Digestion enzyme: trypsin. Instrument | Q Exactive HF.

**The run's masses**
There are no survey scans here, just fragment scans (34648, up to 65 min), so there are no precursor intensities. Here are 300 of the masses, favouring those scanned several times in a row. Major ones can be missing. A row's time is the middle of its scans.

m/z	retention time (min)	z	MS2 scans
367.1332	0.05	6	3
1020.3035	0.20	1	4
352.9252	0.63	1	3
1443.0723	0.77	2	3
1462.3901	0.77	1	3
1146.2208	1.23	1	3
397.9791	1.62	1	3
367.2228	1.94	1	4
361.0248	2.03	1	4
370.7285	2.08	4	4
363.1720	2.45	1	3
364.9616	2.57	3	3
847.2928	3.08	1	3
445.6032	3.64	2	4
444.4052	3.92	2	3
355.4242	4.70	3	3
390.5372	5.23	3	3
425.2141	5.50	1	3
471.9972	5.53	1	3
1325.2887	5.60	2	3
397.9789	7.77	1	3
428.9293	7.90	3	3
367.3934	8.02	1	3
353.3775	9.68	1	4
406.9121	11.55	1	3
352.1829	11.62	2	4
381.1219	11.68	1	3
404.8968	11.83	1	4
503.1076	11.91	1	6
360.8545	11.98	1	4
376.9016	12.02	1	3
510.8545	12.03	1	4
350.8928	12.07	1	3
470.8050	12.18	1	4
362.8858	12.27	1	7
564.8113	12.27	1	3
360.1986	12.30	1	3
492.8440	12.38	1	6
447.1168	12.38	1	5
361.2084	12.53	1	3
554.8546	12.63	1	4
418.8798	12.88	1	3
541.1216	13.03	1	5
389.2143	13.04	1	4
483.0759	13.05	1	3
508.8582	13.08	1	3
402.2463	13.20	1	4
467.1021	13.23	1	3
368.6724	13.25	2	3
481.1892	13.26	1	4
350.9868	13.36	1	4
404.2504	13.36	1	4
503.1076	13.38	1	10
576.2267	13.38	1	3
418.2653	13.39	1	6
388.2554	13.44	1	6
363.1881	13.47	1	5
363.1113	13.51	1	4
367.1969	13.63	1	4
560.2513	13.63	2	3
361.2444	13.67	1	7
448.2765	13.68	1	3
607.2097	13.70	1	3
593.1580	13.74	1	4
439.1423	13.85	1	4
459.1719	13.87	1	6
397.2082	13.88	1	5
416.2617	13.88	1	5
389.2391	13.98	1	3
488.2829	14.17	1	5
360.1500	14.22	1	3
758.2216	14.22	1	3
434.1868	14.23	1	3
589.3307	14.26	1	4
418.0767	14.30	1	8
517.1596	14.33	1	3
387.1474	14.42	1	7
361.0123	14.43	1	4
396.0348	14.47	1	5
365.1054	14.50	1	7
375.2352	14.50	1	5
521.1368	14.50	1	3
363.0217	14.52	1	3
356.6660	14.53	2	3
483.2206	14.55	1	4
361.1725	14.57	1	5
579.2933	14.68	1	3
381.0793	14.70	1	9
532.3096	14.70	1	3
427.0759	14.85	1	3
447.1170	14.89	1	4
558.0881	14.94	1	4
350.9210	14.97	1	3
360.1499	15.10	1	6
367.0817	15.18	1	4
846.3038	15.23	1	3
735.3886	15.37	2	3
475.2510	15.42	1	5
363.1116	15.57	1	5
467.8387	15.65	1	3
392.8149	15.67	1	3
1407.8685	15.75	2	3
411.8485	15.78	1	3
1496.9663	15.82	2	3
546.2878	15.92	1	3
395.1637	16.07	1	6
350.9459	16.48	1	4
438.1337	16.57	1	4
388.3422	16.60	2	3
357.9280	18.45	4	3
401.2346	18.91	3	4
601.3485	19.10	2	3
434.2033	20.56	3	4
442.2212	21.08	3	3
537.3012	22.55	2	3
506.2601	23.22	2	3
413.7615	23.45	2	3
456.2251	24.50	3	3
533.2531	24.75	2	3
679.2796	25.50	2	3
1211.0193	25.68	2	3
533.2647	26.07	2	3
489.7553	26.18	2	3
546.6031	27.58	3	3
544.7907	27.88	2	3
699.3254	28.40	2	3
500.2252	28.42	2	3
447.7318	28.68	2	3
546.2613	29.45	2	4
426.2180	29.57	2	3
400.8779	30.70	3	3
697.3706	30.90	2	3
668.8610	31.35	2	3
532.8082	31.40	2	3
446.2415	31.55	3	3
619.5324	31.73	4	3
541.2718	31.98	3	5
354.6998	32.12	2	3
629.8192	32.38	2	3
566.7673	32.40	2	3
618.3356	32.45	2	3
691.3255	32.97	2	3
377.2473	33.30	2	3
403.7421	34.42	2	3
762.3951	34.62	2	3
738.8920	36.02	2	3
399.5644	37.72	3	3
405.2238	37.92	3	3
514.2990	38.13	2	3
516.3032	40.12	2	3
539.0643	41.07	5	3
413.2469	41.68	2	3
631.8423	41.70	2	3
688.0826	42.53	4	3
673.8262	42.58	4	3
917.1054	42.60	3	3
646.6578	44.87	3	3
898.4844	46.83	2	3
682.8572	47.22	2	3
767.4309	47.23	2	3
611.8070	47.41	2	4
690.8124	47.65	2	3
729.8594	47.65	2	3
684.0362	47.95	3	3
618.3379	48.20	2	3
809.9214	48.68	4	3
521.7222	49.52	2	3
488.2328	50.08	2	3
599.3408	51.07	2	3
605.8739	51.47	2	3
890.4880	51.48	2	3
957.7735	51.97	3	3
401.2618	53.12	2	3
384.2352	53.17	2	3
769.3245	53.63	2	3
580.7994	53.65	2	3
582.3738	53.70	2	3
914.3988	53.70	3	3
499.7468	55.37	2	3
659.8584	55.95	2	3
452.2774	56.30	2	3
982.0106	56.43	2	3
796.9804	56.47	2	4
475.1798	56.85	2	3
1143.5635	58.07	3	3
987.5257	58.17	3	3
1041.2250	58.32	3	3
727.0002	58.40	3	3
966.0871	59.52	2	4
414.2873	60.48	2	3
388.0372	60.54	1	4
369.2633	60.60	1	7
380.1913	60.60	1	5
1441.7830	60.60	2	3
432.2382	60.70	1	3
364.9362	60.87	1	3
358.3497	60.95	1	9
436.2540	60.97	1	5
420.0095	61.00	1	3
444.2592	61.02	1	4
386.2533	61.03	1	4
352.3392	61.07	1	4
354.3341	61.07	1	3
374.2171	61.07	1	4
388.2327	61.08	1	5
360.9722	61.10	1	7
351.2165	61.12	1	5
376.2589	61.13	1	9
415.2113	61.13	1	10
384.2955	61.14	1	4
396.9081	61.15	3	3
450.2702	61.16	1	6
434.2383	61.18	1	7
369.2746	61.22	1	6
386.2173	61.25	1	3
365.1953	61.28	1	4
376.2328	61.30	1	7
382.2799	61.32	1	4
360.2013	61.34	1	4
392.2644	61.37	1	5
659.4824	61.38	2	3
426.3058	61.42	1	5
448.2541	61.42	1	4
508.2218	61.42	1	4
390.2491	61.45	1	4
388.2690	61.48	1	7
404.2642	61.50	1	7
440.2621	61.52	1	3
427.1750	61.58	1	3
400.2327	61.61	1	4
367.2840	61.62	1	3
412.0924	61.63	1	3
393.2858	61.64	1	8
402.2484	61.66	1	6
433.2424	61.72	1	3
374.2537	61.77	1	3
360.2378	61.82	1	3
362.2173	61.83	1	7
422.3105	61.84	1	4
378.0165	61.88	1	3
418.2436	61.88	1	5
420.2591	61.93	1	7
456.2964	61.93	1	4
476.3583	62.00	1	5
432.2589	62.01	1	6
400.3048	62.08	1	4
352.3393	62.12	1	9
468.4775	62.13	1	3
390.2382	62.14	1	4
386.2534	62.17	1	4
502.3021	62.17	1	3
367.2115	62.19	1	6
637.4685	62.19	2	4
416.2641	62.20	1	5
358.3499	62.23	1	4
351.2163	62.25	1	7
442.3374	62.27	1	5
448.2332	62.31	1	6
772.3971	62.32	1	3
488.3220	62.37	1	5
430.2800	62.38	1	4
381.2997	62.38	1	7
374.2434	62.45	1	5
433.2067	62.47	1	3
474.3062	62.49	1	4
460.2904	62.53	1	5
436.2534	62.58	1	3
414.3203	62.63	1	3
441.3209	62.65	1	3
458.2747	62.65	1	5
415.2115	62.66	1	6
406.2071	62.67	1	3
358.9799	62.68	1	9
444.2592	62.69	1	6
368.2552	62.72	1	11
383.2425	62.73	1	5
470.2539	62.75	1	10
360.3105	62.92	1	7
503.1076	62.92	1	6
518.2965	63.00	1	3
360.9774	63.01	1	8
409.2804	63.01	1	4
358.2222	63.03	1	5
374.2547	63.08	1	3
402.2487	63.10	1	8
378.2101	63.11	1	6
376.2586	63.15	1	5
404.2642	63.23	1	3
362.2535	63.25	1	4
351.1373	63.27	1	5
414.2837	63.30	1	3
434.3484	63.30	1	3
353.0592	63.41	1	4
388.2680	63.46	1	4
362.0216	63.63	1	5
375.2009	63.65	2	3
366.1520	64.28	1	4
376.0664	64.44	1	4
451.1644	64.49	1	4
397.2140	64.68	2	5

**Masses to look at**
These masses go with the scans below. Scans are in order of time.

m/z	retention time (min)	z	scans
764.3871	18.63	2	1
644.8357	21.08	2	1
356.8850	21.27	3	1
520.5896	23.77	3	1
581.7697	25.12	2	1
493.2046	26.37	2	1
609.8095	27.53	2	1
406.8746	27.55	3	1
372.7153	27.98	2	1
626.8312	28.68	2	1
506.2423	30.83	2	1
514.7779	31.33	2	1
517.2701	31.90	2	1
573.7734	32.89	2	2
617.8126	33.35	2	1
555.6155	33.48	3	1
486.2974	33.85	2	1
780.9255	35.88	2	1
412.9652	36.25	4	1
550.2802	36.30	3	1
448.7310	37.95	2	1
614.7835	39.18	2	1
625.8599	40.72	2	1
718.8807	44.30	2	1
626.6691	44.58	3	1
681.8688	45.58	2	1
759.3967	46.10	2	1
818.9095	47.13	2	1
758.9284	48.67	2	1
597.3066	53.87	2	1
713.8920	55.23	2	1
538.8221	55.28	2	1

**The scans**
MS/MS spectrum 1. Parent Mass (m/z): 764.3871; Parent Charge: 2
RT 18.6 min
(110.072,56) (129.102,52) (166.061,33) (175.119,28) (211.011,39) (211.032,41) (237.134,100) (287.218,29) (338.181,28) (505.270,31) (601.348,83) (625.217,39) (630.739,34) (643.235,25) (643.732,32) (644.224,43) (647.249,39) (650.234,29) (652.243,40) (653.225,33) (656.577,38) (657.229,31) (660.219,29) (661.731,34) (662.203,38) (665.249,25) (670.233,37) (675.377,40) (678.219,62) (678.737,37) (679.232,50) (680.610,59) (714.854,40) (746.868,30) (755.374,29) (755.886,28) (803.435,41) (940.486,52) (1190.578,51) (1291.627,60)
Ranked matches:
- VHTSYHQAVTATGR (prob. 0.99)
Peak labels: 175.119 is y1; 505.270 is y5; 675.377 is y7; 803.435 is y8; 940.486 is y9; 1190.578 is y11; 1291.627 is y12; 714.854 is y13²⁺; 237.134 is b2; 338.181 is b3; 755.374 is precursor-H2O²⁺; 110.072 is imm(H)

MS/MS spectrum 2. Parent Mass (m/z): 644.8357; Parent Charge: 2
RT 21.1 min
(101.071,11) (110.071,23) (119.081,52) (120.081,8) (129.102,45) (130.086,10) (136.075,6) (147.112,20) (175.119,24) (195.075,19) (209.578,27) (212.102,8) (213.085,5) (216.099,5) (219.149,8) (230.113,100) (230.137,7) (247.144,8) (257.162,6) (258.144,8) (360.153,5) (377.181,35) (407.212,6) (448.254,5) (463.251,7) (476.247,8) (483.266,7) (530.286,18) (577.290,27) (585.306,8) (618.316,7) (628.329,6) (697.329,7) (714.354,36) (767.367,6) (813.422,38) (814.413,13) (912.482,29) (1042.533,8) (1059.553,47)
Ranked matches:
- TQFVVHNTSQK (prob. 0.99)
Peak labels: 147.112 is y1; 463.251 is y4; 577.290 is y5; 714.354 is y6; 813.422 is y7; 407.212 is y7²⁺; 912.482 is y8; 1059.553 is y9; 530.286 is y9²⁺; 230.113 is b2; 377.181 is b3; 476.247 is b4; 129.102 is y1-H2O; 130.086 is y1-NH3; 257.162 is y2-H2O; 258.144 is y2-NH3; 697.329 is y6-NH3; 1042.533 is y9-NH3; 585.306 is y10-H2O²⁺; 212.102 is b2-H2O; 213.085 is b2-NH3; 360.153 is b3-NH3; 448.254 is a4; 216.099 is int NT; 219.149 is int FV-CO; 247.144 is int FV; 483.266 is int FVVH; 101.071 is imm(Q); 110.071 is imm(H); 120.081 is imm(F)

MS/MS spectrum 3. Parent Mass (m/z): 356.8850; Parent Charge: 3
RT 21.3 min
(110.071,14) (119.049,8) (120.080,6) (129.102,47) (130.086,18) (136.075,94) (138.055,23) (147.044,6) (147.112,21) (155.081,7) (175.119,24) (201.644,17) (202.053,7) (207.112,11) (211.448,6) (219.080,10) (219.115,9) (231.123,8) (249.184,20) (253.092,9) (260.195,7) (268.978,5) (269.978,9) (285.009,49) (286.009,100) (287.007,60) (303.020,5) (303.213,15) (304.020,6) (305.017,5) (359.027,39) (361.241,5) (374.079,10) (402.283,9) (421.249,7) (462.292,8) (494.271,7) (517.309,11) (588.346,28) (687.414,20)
Ranked matches:
- LKHDITTLK (prob. 0.90)
Peak labels: 147.112 is y1; 260.195 is y2; 361.241 is y3; 462.292 is y4; 494.271 is b4; 129.102 is y1-H2O; 130.086 is y1-NH3; 110.071 is imm(H)

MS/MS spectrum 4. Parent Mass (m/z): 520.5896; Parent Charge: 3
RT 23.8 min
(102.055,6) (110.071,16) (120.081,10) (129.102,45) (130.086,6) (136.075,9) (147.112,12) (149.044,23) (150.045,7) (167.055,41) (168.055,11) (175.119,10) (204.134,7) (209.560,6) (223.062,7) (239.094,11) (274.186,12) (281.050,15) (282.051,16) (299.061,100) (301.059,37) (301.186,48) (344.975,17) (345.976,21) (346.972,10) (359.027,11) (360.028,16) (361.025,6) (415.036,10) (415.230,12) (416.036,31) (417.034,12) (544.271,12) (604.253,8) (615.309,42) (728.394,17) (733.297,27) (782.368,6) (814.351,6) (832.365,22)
Ranked matches:
- SGDKTDEVIAENPGK (prob. 0.99)
Peak labels: 147.112 is y1; 204.134 is y2; 301.186 is y3; 415.230 is y4; 544.271 is y5; 615.309 is y6; 728.394 is y7; 604.253 is b6; 733.297 is b7; 832.365 is b8; 129.102 is y1-H2O; 130.086 is y1-NH3; 814.351 is b8-H2O; 102.055 is imm(E)

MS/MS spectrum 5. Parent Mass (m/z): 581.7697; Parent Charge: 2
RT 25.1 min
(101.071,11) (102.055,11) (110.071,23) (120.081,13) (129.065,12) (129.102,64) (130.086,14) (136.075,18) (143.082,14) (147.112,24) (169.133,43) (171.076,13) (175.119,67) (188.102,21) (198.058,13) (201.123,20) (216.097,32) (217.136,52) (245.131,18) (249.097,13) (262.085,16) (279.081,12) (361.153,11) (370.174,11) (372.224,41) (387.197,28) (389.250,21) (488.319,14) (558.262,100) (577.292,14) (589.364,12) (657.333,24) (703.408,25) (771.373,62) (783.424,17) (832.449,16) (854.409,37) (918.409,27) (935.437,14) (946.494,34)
Ranked matches:
- IMM(ox)NVGNPDR (prob. 0.99)
Peak labels: 175.119 is y1; 387.197 is y3; 558.262 is y5; 657.333 is y6; 771.373 is y7; 918.409 is y8; 245.131 is b2; 370.174 is y3-NH3; 854.409 is y8-CH4SO; 217.136 is a2; 361.153 is int M(ox)NV

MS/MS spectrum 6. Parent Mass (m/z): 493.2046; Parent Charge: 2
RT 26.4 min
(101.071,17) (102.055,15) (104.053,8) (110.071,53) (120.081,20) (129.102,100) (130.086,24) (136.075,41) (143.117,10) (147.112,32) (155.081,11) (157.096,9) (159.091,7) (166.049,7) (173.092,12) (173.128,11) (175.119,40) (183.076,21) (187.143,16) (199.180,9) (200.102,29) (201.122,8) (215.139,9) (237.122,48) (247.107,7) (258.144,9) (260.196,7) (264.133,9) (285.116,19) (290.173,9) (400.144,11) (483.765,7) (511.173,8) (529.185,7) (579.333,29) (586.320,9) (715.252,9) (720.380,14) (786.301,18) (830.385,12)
Ranked matches:
- AQAWEEHD (prob. 0.90)
Peak labels: 400.144 is y3; 529.185 is y4; 786.301 is y6; 200.102 is b2; 511.173 is y4-H2O; 183.076 is b2-NH3; 101.071 is imm(Q); 102.055 is imm(E); 110.071 is imm(H); 159.091 is imm(W)

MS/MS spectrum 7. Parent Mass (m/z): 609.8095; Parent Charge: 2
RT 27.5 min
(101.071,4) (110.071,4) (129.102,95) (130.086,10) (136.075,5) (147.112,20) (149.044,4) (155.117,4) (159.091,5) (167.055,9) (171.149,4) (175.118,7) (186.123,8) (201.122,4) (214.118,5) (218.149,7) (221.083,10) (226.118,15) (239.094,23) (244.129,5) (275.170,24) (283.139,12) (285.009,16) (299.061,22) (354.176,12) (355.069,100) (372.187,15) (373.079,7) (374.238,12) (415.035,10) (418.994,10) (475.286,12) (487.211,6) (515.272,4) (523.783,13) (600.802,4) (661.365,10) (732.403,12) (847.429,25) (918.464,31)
Ranked matches:
- GDKADAWTVGAK (prob. 0.99)
Peak labels: 147.112 is y1; 218.149 is y2; 275.170 is y3; 374.238 is y4; 475.286 is y5; 661.365 is y6; 732.403 is y7; 847.429 is y8; 918.464 is y9; 523.783 is y10²⁺; 372.187 is b4; 487.211 is b5; 129.102 is y1-H2O; 130.086 is y1-NH3; 201.122 is y2-NH3; 515.272 is y10-NH3²⁺; 283.139 is b3-H2O; 354.176 is b4-H2O; 600.802 is precursor-H2O²⁺; 159.091 is imm(W)

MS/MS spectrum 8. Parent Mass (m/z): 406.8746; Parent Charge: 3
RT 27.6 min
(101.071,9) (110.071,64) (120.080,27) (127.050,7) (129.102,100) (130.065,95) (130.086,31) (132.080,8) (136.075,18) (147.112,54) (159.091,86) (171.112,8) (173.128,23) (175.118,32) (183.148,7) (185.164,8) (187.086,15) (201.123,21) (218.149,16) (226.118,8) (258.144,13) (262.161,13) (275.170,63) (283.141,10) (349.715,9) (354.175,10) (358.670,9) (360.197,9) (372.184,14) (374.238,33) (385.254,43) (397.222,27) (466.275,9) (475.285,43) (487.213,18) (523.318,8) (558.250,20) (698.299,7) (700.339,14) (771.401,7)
Same neutral mass as scan 7, in a different charge state and at about the same time. The peaks in common include scan 7's b4, b5, y1, y2, y3, y4 and y5.
Ranked matches:
- GDKADAWTVGAK (prob. 0.99)
Peak labels: 147.112 is y1; 218.149 is y2; 275.170 is y3; 374.238 is y4; 475.285 is y5; 372.184 is b4; 487.213 is b5; 558.250 is b6; 129.102 is y1-H2O; 130.086 is y1-NH3; 201.123 is y2-NH3; 258.144 is y3-NH3; 283.141 is b3-H2O; 354.175 is b4-H2O; 159.091 is imm(W)

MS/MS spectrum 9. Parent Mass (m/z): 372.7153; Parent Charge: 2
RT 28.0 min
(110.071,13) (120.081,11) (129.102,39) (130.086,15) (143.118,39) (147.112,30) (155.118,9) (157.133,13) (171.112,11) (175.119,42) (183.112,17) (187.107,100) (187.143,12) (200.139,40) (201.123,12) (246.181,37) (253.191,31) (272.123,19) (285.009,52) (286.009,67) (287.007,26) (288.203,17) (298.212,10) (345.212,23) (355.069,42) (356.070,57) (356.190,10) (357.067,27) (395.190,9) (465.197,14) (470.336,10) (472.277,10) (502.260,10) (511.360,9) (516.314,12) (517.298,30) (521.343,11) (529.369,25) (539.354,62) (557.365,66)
Ranked matches:
- NLGVDVK (prob. 0.90)
Peak labels: 147.112 is y1; 246.181 is y2; 517.298 is y5; 129.102 is y1-H2O; 130.086 is y1-NH3; 200.139 is a2

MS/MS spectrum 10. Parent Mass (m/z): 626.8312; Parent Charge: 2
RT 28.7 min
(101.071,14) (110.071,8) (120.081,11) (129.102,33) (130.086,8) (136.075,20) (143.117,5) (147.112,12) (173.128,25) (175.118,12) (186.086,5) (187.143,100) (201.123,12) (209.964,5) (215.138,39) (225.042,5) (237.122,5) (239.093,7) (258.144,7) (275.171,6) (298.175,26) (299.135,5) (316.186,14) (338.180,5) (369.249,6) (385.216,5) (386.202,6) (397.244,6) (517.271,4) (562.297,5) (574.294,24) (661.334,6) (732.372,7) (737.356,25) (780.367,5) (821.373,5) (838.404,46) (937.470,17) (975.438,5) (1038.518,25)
Ranked matches:
- TLTVTYGNQQK (prob. 0.99)
Peak labels: 147.112 is y1; 275.171 is y2; 517.271 is y4; 574.294 is y5; 737.356 is y6; 838.404 is y7; 937.470 is y8; 1038.518 is y9; 215.138 is b2; 316.186 is b3; 129.102 is y1-H2O; 130.086 is y1-NH3; 258.144 is y2-NH3; 385.216 is y3-H2O; 386.202 is y3-NH3; 821.373 is y7-NH3; 298.175 is b3-H2O; 397.244 is b4-H2O; 187.143 is a2; 173.128 is int TV-CO; 201.123 is int TV; 101.071 is imm(Q); 136.075 is imm(Y)

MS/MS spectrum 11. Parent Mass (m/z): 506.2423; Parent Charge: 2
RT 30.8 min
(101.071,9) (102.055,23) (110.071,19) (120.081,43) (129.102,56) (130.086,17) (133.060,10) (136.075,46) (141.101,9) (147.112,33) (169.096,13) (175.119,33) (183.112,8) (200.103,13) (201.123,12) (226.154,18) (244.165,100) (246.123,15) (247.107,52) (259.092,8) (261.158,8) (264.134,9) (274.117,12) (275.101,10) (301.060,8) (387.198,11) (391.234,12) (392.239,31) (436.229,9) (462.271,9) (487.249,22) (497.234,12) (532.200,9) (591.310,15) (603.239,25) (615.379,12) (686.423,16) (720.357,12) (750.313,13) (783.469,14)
Ranked matches:
- QYEEAFPK (prob. 0.99)
Peak labels: 147.112 is y1; 244.165 is y2; 391.234 is y3; 462.271 is y4; 591.310 is y5; 720.357 is y6; 129.102 is y1-H2O; 130.086 is y1-NH3; 226.154 is y2-H2O; 274.117 is b2-H2O; 275.101 is b2-NH3; 532.200 is b4-H2O; 603.239 is b5-H2O; 750.313 is b6-H2O; 101.071 is a1; 264.134 is a2; 497.234 is precursor-H2O²⁺; 259.092 is int EE; 102.055 is imm(E); 120.081 is imm(F); 136.075 is imm(Y)

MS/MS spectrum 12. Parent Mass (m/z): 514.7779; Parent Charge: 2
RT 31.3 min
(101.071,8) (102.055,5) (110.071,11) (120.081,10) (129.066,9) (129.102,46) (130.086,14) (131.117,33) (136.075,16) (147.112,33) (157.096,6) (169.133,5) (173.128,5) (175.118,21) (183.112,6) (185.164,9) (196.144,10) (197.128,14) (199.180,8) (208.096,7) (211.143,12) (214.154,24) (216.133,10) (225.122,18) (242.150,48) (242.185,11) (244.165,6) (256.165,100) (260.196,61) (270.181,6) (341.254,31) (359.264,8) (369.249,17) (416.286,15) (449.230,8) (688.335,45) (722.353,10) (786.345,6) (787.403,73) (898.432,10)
Ranked matches:
- LQVGDLNNR (prob. 0.90)
Peak labels: 175.118 is y1; 688.335 is y6; 787.403 is y7; 242.150 is b2; 898.432 is y8-NH3; 449.230 is y8-H2O²⁺; 225.122 is b2-NH3; 214.154 is a2; 101.071 is imm(Q)

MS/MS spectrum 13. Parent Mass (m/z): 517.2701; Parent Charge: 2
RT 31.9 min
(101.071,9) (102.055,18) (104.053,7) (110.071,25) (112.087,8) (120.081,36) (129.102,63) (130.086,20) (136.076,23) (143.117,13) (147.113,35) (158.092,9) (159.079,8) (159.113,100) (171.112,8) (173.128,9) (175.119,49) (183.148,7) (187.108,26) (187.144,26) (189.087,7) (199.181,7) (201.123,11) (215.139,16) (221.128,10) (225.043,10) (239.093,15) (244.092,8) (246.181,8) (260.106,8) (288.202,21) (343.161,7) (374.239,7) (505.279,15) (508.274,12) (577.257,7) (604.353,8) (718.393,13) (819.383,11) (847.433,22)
Ranked matches:
- SVENVMNIK (prob. 0.99)
Peak labels: 147.113 is y1; 374.239 is y3; 505.279 is y4; 604.353 is y5; 718.393 is y6; 847.433 is y7; 187.108 is b2; 129.102 is y1-H2O; 130.086 is y1-NH3; 159.113 is a2; 343.161 is int VEN; 102.055 is imm(E); 104.053 is imm(M)

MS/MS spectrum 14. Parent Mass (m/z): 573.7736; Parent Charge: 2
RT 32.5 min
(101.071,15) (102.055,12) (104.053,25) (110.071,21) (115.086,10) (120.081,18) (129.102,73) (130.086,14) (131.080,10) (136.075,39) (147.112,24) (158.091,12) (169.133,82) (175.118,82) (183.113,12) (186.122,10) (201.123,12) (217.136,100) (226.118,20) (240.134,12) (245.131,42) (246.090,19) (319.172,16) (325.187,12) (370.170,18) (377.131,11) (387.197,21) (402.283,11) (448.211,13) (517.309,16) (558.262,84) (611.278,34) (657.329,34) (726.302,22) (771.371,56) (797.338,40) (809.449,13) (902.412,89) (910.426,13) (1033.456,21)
Compared with scan 5, the neutral mass is about 15.99 Da lighter. Recurring here: scan 5's b2, y1, y3, y5, y6 and y7. Shifted by that mass: that scan's y8 to 902.412.
Ranked matches:
- IMMNVGNPDR (prob. 0.99)
Peak labels: 175.118 is y1; 387.197 is y3; 558.262 is y5; 657.329 is y6; 771.371 is y7; 902.412 is y8; 1033.456 is y9; 245.131 is b2; 158.091 is y1-NH3; 370.170 is y3-NH3; 217.136 is a2; 246.090 is int MN; 377.131 is int MMN; 104.053 is imm(M)

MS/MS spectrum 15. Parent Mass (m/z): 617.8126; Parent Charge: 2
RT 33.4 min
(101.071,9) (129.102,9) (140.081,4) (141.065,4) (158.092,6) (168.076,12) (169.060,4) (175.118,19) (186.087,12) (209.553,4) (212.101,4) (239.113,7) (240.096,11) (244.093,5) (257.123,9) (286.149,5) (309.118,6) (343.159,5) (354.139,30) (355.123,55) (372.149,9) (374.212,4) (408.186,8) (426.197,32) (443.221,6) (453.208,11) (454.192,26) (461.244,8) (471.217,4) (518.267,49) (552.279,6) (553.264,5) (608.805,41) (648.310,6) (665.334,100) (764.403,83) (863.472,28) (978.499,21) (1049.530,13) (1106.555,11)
Ranked matches:
- QGADVVFGSAQR (prob. 0.99)
Peak labels: 175.118 is y1; 374.212 is y3; 461.244 is y4; 518.267 is y5; 665.334 is y6; 764.403 is y7; 863.472 is y8; 978.499 is y9; 1049.530 is y10; 1106.555 is y11; 186.087 is b2; 257.123 is b3; 372.149 is b4; 471.217 is b5; 286.149 is y2-NH3; 648.310 is y6-NH3; 168.076 is b2-H2O; 169.060 is b2-NH3; 239.113 is b3-H2O; 240.096 is b3-NH3; 354.139 is b4-H2O; 355.123 is b4-NH3; 453.208 is b5-H2O; 454.192 is b5-NH3; 552.279 is b6-H2O; 553.264 is b6-NH3; 101.071 is a1; 158.092 is a2; 443.221 is a5; 608.805 is precursor-H2O²⁺; 244.093 is int GAD; 343.159 is int GADV

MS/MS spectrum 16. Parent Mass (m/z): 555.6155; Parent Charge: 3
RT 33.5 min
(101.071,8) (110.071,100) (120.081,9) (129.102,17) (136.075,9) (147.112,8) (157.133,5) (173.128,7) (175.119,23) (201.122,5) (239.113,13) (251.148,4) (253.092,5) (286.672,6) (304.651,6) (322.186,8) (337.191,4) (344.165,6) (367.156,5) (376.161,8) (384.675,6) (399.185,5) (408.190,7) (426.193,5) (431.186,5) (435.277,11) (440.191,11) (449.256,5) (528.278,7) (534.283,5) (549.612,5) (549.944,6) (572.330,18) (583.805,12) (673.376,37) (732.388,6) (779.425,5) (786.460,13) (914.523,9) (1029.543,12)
Ranked matches:
- HTM(ox)IHDQITHLFR (prob. 0.99)
Peak labels: 175.119 is y1; 322.186 is y2; 572.330 is y4; 673.376 is y5; 337.191 is y5²⁺; 786.460 is y6; 914.523 is y7; 1029.543 is y8; 583.805 is y9²⁺; 239.113 is b2; 376.161 is b6²⁺; 440.191 is b7²⁺; 367.156 is b6-H2O²⁺; 431.186 is b7-H2O²⁺; 534.283 is precursor-CH4SO³⁺; 549.612 is precursor-H2O³⁺; 549.944 is precursor-NH3³⁺; 251.148 is int IH; 253.092 is int HD; 101.071 is imm(Q); 110.071 is imm(H); 120.081 is imm(F)

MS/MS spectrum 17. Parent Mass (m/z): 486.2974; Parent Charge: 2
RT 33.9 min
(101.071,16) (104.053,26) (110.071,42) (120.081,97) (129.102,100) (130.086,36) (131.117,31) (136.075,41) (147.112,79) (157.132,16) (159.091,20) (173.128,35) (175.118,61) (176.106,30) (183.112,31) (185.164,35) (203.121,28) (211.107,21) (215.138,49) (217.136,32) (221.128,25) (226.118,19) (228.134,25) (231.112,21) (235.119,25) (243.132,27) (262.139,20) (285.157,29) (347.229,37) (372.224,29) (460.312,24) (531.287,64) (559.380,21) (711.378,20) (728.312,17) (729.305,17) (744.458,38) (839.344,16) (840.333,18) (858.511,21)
Ranked matches:
- LNGQVISIK (prob. 0.99)
Peak labels: 147.112 is y1; 347.229 is y3; 460.312 is y4; 559.380 is y5; 744.458 is y7; 858.511 is y8; 228.134 is b2; 285.157 is b3; 129.102 is y1-H2O; 130.086 is y1-NH3; 211.107 is b2-NH3; 101.071 is imm(Q)

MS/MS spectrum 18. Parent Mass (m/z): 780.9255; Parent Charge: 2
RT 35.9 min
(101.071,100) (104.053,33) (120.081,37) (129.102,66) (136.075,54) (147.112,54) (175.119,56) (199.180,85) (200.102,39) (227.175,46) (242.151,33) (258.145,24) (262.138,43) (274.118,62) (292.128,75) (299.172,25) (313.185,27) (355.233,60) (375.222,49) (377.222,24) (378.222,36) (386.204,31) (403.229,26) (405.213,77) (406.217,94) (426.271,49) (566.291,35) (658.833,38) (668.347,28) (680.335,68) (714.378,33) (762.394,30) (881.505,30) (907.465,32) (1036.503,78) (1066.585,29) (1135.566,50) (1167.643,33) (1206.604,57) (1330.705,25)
Ranked matches:
- LLQAVEQVNYQQK (prob. 0.99)
Peak labels: 147.112 is y1; 403.229 is y3; 566.291 is y4; 680.335 is y5; 907.465 is y7; 1036.503 is y8; 1135.566 is y9; 1206.604 is y10; 227.175 is b2; 355.233 is b3; 426.271 is b4; 881.505 is b8; 129.102 is y1-H2O; 258.145 is y2-NH3; 386.204 is y3-NH3; 658.833 is y11-H2O²⁺; 199.180 is a2; 200.102 is int QA; 242.151 is int LQ; 292.128 is int YQ; 299.172 is int QAV; 313.185 is int LQA; 101.071 is imm(Q); 136.075 is imm(Y)

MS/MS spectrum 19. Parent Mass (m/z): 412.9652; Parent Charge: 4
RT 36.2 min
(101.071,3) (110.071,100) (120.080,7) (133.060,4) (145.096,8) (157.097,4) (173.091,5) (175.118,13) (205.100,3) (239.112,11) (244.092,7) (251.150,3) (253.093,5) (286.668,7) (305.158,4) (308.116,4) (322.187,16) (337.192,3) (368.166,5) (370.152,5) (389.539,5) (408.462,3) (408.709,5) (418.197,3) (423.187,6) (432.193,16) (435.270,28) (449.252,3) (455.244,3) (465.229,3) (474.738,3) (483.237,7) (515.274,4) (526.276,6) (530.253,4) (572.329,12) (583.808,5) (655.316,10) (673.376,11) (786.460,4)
Compared with scan 16, the neutral mass is about 15.99 Da lighter. Shared peaks include that scan's b2, y1, y2, y4, y5, y5²⁺, y6 and y9²⁺. Shifted by that mass, divided by the ion's charge: that scan's b6²⁺ to 368.166, b7²⁺ to 432.193.
Ranked matches:
- HTMIHDQITHLFR (prob. 0.99)
Peak labels: 175.118 is y1; 322.187 is y2; 435.270 is y3; 572.329 is y4; 286.668 is y4²⁺; 673.376 is y5; 337.192 is y5²⁺; 786.460 is y6; 515.274 is y8²⁺; 583.808 is y9²⁺; 389.539 is y9³⁺; 239.112 is b2; 370.152 is b3; 483.237 is b4; 368.166 is b6²⁺; 432.193 is b7²⁺; 305.158 is y2-NH3; 449.252 is y7-NH3²⁺; 465.229 is b4-H2O; 423.187 is b7-H2O²⁺; 530.253 is b9-H2O²⁺; 455.244 is a4; 408.462 is precursor-H2O⁴⁺; 408.709 is precursor-NH3⁴⁺; 244.092 is int DQ; 251.150 is int IH; 253.093 is int HD; 101.071 is imm(Q); 110.071 is imm(H); 120.080 is imm(F)

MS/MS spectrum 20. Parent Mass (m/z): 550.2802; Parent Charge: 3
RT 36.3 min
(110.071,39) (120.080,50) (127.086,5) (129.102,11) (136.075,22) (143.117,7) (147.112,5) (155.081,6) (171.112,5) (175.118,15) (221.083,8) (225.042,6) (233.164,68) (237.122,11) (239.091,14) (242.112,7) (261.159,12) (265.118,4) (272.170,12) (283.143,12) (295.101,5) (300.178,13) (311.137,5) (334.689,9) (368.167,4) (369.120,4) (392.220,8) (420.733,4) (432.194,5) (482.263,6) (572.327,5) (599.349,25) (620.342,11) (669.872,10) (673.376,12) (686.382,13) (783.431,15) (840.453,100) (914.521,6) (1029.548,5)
The same neutral mass as scan 19, in a different charge state and at about the same time. The peaks in common include that scan's b6²⁺, b7²⁺, y1, y4 and y5.
Ranked matches:
- HTMIHDQITHLFR (prob. 0.90)
Peak labels: 175.118 is y1; 572.327 is y4; 673.376 is y5; 914.521 is y7; 1029.548 is y8; 368.167 is b6²⁺; 432.194 is b7²⁺; 110.071 is imm(H); 120.080 is imm(F)
Likely interfering peptide: FIGPSPEVVR, 2+, precursor 550.81. Ions: 261.159 is b2; 599.349 is y5; 686.382 is y6; 783.431 is y7; 840.453 is y8

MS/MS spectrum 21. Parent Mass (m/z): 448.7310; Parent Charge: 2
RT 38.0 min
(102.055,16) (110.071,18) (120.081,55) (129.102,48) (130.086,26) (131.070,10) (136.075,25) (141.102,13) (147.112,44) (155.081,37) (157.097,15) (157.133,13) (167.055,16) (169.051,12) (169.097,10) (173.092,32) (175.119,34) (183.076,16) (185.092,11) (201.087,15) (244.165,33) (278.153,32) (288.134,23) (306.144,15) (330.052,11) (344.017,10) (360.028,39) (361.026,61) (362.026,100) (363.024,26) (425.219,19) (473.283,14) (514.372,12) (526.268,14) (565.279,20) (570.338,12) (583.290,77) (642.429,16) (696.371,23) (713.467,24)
Ranked matches:
- EALGTFMK (prob. 0.99)
Peak labels: 147.112 is y1; 278.153 is y2; 425.219 is y3; 526.268 is y4; 583.290 is y5; 696.371 is y6; 201.087 is b2; 129.102 is y1-H2O; 130.086 is y1-NH3; 565.279 is y5-H2O; 183.076 is b2-H2O; 102.055 is a1; 173.092 is a2; 288.134 is int GTF-H2O; 306.144 is int GTF; 120.081 is imm(F)

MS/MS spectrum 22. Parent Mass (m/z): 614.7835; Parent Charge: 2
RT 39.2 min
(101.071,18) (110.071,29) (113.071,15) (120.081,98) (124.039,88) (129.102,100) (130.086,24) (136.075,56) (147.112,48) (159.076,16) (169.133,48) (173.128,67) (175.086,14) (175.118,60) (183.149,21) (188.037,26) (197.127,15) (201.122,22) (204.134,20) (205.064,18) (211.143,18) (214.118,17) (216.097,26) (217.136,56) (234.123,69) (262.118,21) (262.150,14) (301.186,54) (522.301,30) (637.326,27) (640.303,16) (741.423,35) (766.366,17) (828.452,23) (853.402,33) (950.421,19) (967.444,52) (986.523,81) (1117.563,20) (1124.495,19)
Ranked matches:
- NFNSEDFISR (prob. 0.99)
Peak labels: 175.118 is y1; 262.150 is y2; 522.301 is y4; 637.326 is y5; 766.366 is y6; 853.402 is y7; 967.444 is y8; 262.118 is b2; 950.421 is y8-NH3; 234.123 is a2; 120.081 is imm(F)

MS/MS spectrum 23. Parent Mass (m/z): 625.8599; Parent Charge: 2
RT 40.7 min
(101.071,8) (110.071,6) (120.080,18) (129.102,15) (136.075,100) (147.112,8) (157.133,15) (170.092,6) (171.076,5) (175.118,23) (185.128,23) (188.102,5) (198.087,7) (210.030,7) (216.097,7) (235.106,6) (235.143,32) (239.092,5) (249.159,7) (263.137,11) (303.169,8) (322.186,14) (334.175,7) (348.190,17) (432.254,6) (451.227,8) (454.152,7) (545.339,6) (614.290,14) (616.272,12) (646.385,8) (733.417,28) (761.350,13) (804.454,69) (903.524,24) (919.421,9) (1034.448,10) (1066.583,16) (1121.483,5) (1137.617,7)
Ranked matches:
- IAYVASTLSAVR (prob. 0.99)
Peak labels: 175.118 is y1; 432.254 is y4; 545.339 is y5; 646.385 is y6; 733.417 is y7; 804.454 is y8; 903.524 is y9; 1066.583 is y10; 1137.617 is y11; 185.128 is b2; 348.190 is b3; 157.133 is a2; 235.106 is int AY; 235.143 is int YV-CO; 263.137 is int YV; 334.175 is int AYV; 136.075 is imm(Y)

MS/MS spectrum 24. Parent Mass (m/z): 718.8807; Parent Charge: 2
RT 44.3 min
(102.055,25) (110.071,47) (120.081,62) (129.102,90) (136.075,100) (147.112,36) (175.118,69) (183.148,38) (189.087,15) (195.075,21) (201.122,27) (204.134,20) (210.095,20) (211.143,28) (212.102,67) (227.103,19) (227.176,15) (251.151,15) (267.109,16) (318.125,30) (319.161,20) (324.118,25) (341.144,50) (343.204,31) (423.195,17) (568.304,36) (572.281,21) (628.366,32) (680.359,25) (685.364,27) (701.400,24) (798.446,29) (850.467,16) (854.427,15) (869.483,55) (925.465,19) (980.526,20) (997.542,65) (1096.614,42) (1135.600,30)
Ranked matches:
- NPEVQALLNDAPR (prob. 0.99)
Peak labels: 175.118 is y1; 343.204 is y3; 572.281 is y5; 685.364 is y6; 798.446 is y7; 869.483 is y8; 997.542 is y9; 1096.614 is y10; 212.102 is b2; 341.144 is b3; 980.526 is y9-NH3; 195.075 is b2-NH3; 324.118 is b3-NH3; 102.055 is imm(E)

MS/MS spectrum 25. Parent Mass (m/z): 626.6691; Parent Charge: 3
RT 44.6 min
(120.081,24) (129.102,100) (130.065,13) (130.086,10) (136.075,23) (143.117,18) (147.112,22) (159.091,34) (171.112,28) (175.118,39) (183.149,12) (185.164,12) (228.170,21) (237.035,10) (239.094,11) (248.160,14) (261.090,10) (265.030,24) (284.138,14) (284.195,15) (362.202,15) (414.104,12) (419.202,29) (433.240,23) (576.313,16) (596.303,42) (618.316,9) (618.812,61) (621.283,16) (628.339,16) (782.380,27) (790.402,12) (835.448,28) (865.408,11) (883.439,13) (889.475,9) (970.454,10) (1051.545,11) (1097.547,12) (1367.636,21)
Ranked matches:
- LGIVKPWNSTWYANTK (prob. 0.99)
Peak labels: 147.112 is y1; 248.160 is y2; 362.202 is y3; 433.240 is y4; 596.303 is y5; 782.380 is y6; 970.454 is y8; 1367.636 is y11; 171.112 is b2; 284.195 is b3; 129.102 is y1-H2O; 130.086 is y1-NH3; 143.117 is a2; 136.075 is imm(Y); 159.091 is imm(W)

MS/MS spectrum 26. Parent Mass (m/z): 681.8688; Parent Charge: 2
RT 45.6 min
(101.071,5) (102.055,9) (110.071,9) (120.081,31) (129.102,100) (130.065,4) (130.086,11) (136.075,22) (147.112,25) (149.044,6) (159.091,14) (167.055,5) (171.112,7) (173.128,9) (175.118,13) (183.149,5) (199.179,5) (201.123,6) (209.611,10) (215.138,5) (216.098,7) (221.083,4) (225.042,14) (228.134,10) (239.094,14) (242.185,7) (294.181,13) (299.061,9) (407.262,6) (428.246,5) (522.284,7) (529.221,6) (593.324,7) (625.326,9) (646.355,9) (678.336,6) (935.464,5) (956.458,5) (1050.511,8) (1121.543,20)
Ranked matches:
- LKADDNIADIFK (prob. 0.99)
Peak labels: 147.112 is y1; 294.181 is y2; 407.262 is y3; 522.284 is y4; 593.324 is y5; 1050.511 is y9; 1121.543 is y10; 625.326 is y11²⁺; 242.185 is b2; 428.246 is b4; 956.458 is b9; 129.102 is y1-H2O; 130.086 is y1-NH3; 120.081 is imm(F)

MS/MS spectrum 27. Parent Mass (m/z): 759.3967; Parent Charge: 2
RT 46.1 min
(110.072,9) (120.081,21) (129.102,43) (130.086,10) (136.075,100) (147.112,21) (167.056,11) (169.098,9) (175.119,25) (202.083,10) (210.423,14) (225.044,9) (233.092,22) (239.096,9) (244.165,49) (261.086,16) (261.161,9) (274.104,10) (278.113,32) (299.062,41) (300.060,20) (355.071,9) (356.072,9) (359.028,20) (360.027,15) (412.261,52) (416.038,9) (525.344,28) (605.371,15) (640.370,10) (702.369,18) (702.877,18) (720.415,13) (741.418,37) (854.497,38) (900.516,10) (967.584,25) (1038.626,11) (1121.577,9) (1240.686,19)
Ranked matches: none found

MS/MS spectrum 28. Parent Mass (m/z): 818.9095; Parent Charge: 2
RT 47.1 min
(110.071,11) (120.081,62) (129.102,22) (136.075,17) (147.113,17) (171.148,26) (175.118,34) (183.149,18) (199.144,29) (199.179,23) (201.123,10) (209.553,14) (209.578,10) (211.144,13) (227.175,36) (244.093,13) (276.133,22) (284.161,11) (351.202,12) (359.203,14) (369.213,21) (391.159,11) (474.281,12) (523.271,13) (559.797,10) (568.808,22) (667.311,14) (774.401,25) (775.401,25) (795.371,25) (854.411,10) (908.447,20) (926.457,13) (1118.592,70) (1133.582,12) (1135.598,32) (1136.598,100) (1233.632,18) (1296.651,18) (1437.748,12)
Ranked matches:
- AGFQDPIIQNFGSSR (prob. 0.99)
Peak labels: 175.118 is y1; 667.311 is y6; 795.371 is y7; 908.447 is y8; 1118.592 is y10; 559.797 is y10²⁺; 1233.632 is y11; 276.133 is b3; 391.159 is int FQD; 120.081 is imm(F)

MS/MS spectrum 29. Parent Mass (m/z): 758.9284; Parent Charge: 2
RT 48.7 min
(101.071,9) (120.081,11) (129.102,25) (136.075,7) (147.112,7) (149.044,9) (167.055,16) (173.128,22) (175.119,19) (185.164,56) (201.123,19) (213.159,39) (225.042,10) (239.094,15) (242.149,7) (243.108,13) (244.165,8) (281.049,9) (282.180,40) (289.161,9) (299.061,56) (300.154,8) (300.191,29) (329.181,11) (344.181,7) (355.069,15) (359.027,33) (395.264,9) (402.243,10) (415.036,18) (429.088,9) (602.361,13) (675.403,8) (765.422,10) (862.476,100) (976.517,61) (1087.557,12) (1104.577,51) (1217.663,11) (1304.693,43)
Ranked matches:
- IVSIQNPYSLLNR (prob. 0.99)
Peak labels: 175.119 is y1; 289.161 is y2; 402.243 is y3; 602.361 is y5; 765.422 is y6; 862.476 is y7; 976.517 is y8; 1104.577 is y9; 1217.663 is y10; 1304.693 is y11; 213.159 is b2; 300.191 is b3; 1087.557 is y9-NH3; 282.180 is b3-H2O; 395.264 is b4-H2O; 185.164 is a2; 173.128 is int SI-CO; 201.123 is int SI; 242.149 is int IQ; 243.108 is int QN; 329.181 is int SIQ; 101.071 is imm(Q); 136.075 is imm(Y)

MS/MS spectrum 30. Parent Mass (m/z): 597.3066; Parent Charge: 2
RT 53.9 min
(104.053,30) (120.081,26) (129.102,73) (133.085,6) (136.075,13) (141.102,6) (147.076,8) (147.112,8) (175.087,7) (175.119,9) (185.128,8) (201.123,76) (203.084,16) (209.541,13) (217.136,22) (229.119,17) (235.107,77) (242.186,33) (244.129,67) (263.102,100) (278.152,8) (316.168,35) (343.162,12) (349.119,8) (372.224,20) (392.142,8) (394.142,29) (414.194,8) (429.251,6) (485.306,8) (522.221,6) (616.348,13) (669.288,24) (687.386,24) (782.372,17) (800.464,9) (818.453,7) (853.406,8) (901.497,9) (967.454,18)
Ranked matches:
- DFMIAMLKPQ (prob. 0.99)
Peak labels: 147.076 is y1; 244.129 is y2; 372.224 is y3; 485.306 is y4; 616.348 is y5; 687.386 is y6; 800.464 is y7; 263.102 is b2; 394.142 is b3; 235.107 is a2; 185.128 is int IA; 203.084 is int AM; 242.186 is int LK; 316.168 is int MIA; 429.251 is int IAML; 104.053 is imm(M); 120.081 is imm(F)

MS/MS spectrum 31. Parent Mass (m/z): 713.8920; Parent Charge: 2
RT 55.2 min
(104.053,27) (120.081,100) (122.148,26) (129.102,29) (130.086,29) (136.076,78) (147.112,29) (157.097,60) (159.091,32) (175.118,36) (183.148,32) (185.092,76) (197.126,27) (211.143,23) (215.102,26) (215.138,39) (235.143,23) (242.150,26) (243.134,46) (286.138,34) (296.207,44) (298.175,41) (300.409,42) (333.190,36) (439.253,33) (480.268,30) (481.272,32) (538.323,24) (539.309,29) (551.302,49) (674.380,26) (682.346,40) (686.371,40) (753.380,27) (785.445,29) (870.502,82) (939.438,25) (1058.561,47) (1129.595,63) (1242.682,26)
Ranked matches:
- SPIAGMPVLEVWK (prob. 0.99)
Peak labels: 147.112 is y1; 333.190 is y2; 674.380 is y5; 870.502 is y7; 1058.561 is y9; 1129.595 is y10; 1242.682 is y11; 185.092 is b2; 298.175 is b3; 753.380 is b8; 129.102 is y1-H2O; 130.086 is y1-NH3; 157.097 is a2; 242.150 is int IAG; 439.253 is int PVLE; 538.323 is int PVLEV; 104.053 is imm(M); 159.091 is imm(W)

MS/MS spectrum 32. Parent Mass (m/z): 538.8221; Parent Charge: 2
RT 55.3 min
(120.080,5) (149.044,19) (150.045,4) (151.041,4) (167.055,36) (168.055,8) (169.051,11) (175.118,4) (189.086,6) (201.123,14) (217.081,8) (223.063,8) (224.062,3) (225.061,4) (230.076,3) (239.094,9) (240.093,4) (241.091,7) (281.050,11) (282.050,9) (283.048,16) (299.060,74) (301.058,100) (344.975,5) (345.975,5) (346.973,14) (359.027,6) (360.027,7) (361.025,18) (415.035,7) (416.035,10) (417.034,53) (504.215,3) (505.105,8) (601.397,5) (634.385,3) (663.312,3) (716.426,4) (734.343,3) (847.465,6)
Ranked matches:
- SELLFNILK (prob. 0.90)
Peak labels: 634.385 is y5; 217.081 is b2; 189.086 is a2; 120.080 is imm(F)

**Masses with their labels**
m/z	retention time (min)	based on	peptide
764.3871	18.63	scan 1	VHTSYHQAVTATGR
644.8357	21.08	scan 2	TQFVVHNTSQK
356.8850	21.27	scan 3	LKHDITTLK
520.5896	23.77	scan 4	SGDKTDEVIAENPGK
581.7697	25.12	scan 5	IMM(ox)NVGNPDR
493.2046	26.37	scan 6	AQAWEEHD
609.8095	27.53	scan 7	GDKADAWTVGAK
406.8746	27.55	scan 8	GDKADAWTVGAK
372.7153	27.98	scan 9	NLGVDVK
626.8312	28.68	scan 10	TLTVTYGNQQK
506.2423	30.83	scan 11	QYEEAFPK
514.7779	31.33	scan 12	LQVGDLNNR
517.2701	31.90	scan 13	SVENVMNIK
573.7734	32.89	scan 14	IMMNVGNPDR
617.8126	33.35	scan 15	QGADVVFGSAQR
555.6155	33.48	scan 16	HTM(ox)IHDQITHLFR
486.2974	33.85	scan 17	LNGQVISIK
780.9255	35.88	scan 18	LLQAVEQVNYQQK
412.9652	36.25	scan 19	HTMIHDQITHLFR
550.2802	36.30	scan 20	HTMIHDQITHLFR
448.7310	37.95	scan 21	EALGTFMK
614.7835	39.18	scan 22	NFNSEDFISR
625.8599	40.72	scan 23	IAYVASTLSAVR
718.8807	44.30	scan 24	NPEVQALLNDAPR
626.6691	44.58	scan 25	LGIVKPWNSTWYANTK
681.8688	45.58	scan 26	LKADDNIADIFK
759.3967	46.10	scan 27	unknown
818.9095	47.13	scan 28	AGFQDPIIQNFGSSR
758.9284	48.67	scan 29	IVSIQNPYSLLNR
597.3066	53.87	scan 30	DFMIAMLKPQ
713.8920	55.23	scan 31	SPIAGMPVLEVWK
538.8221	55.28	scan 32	SELLFNILK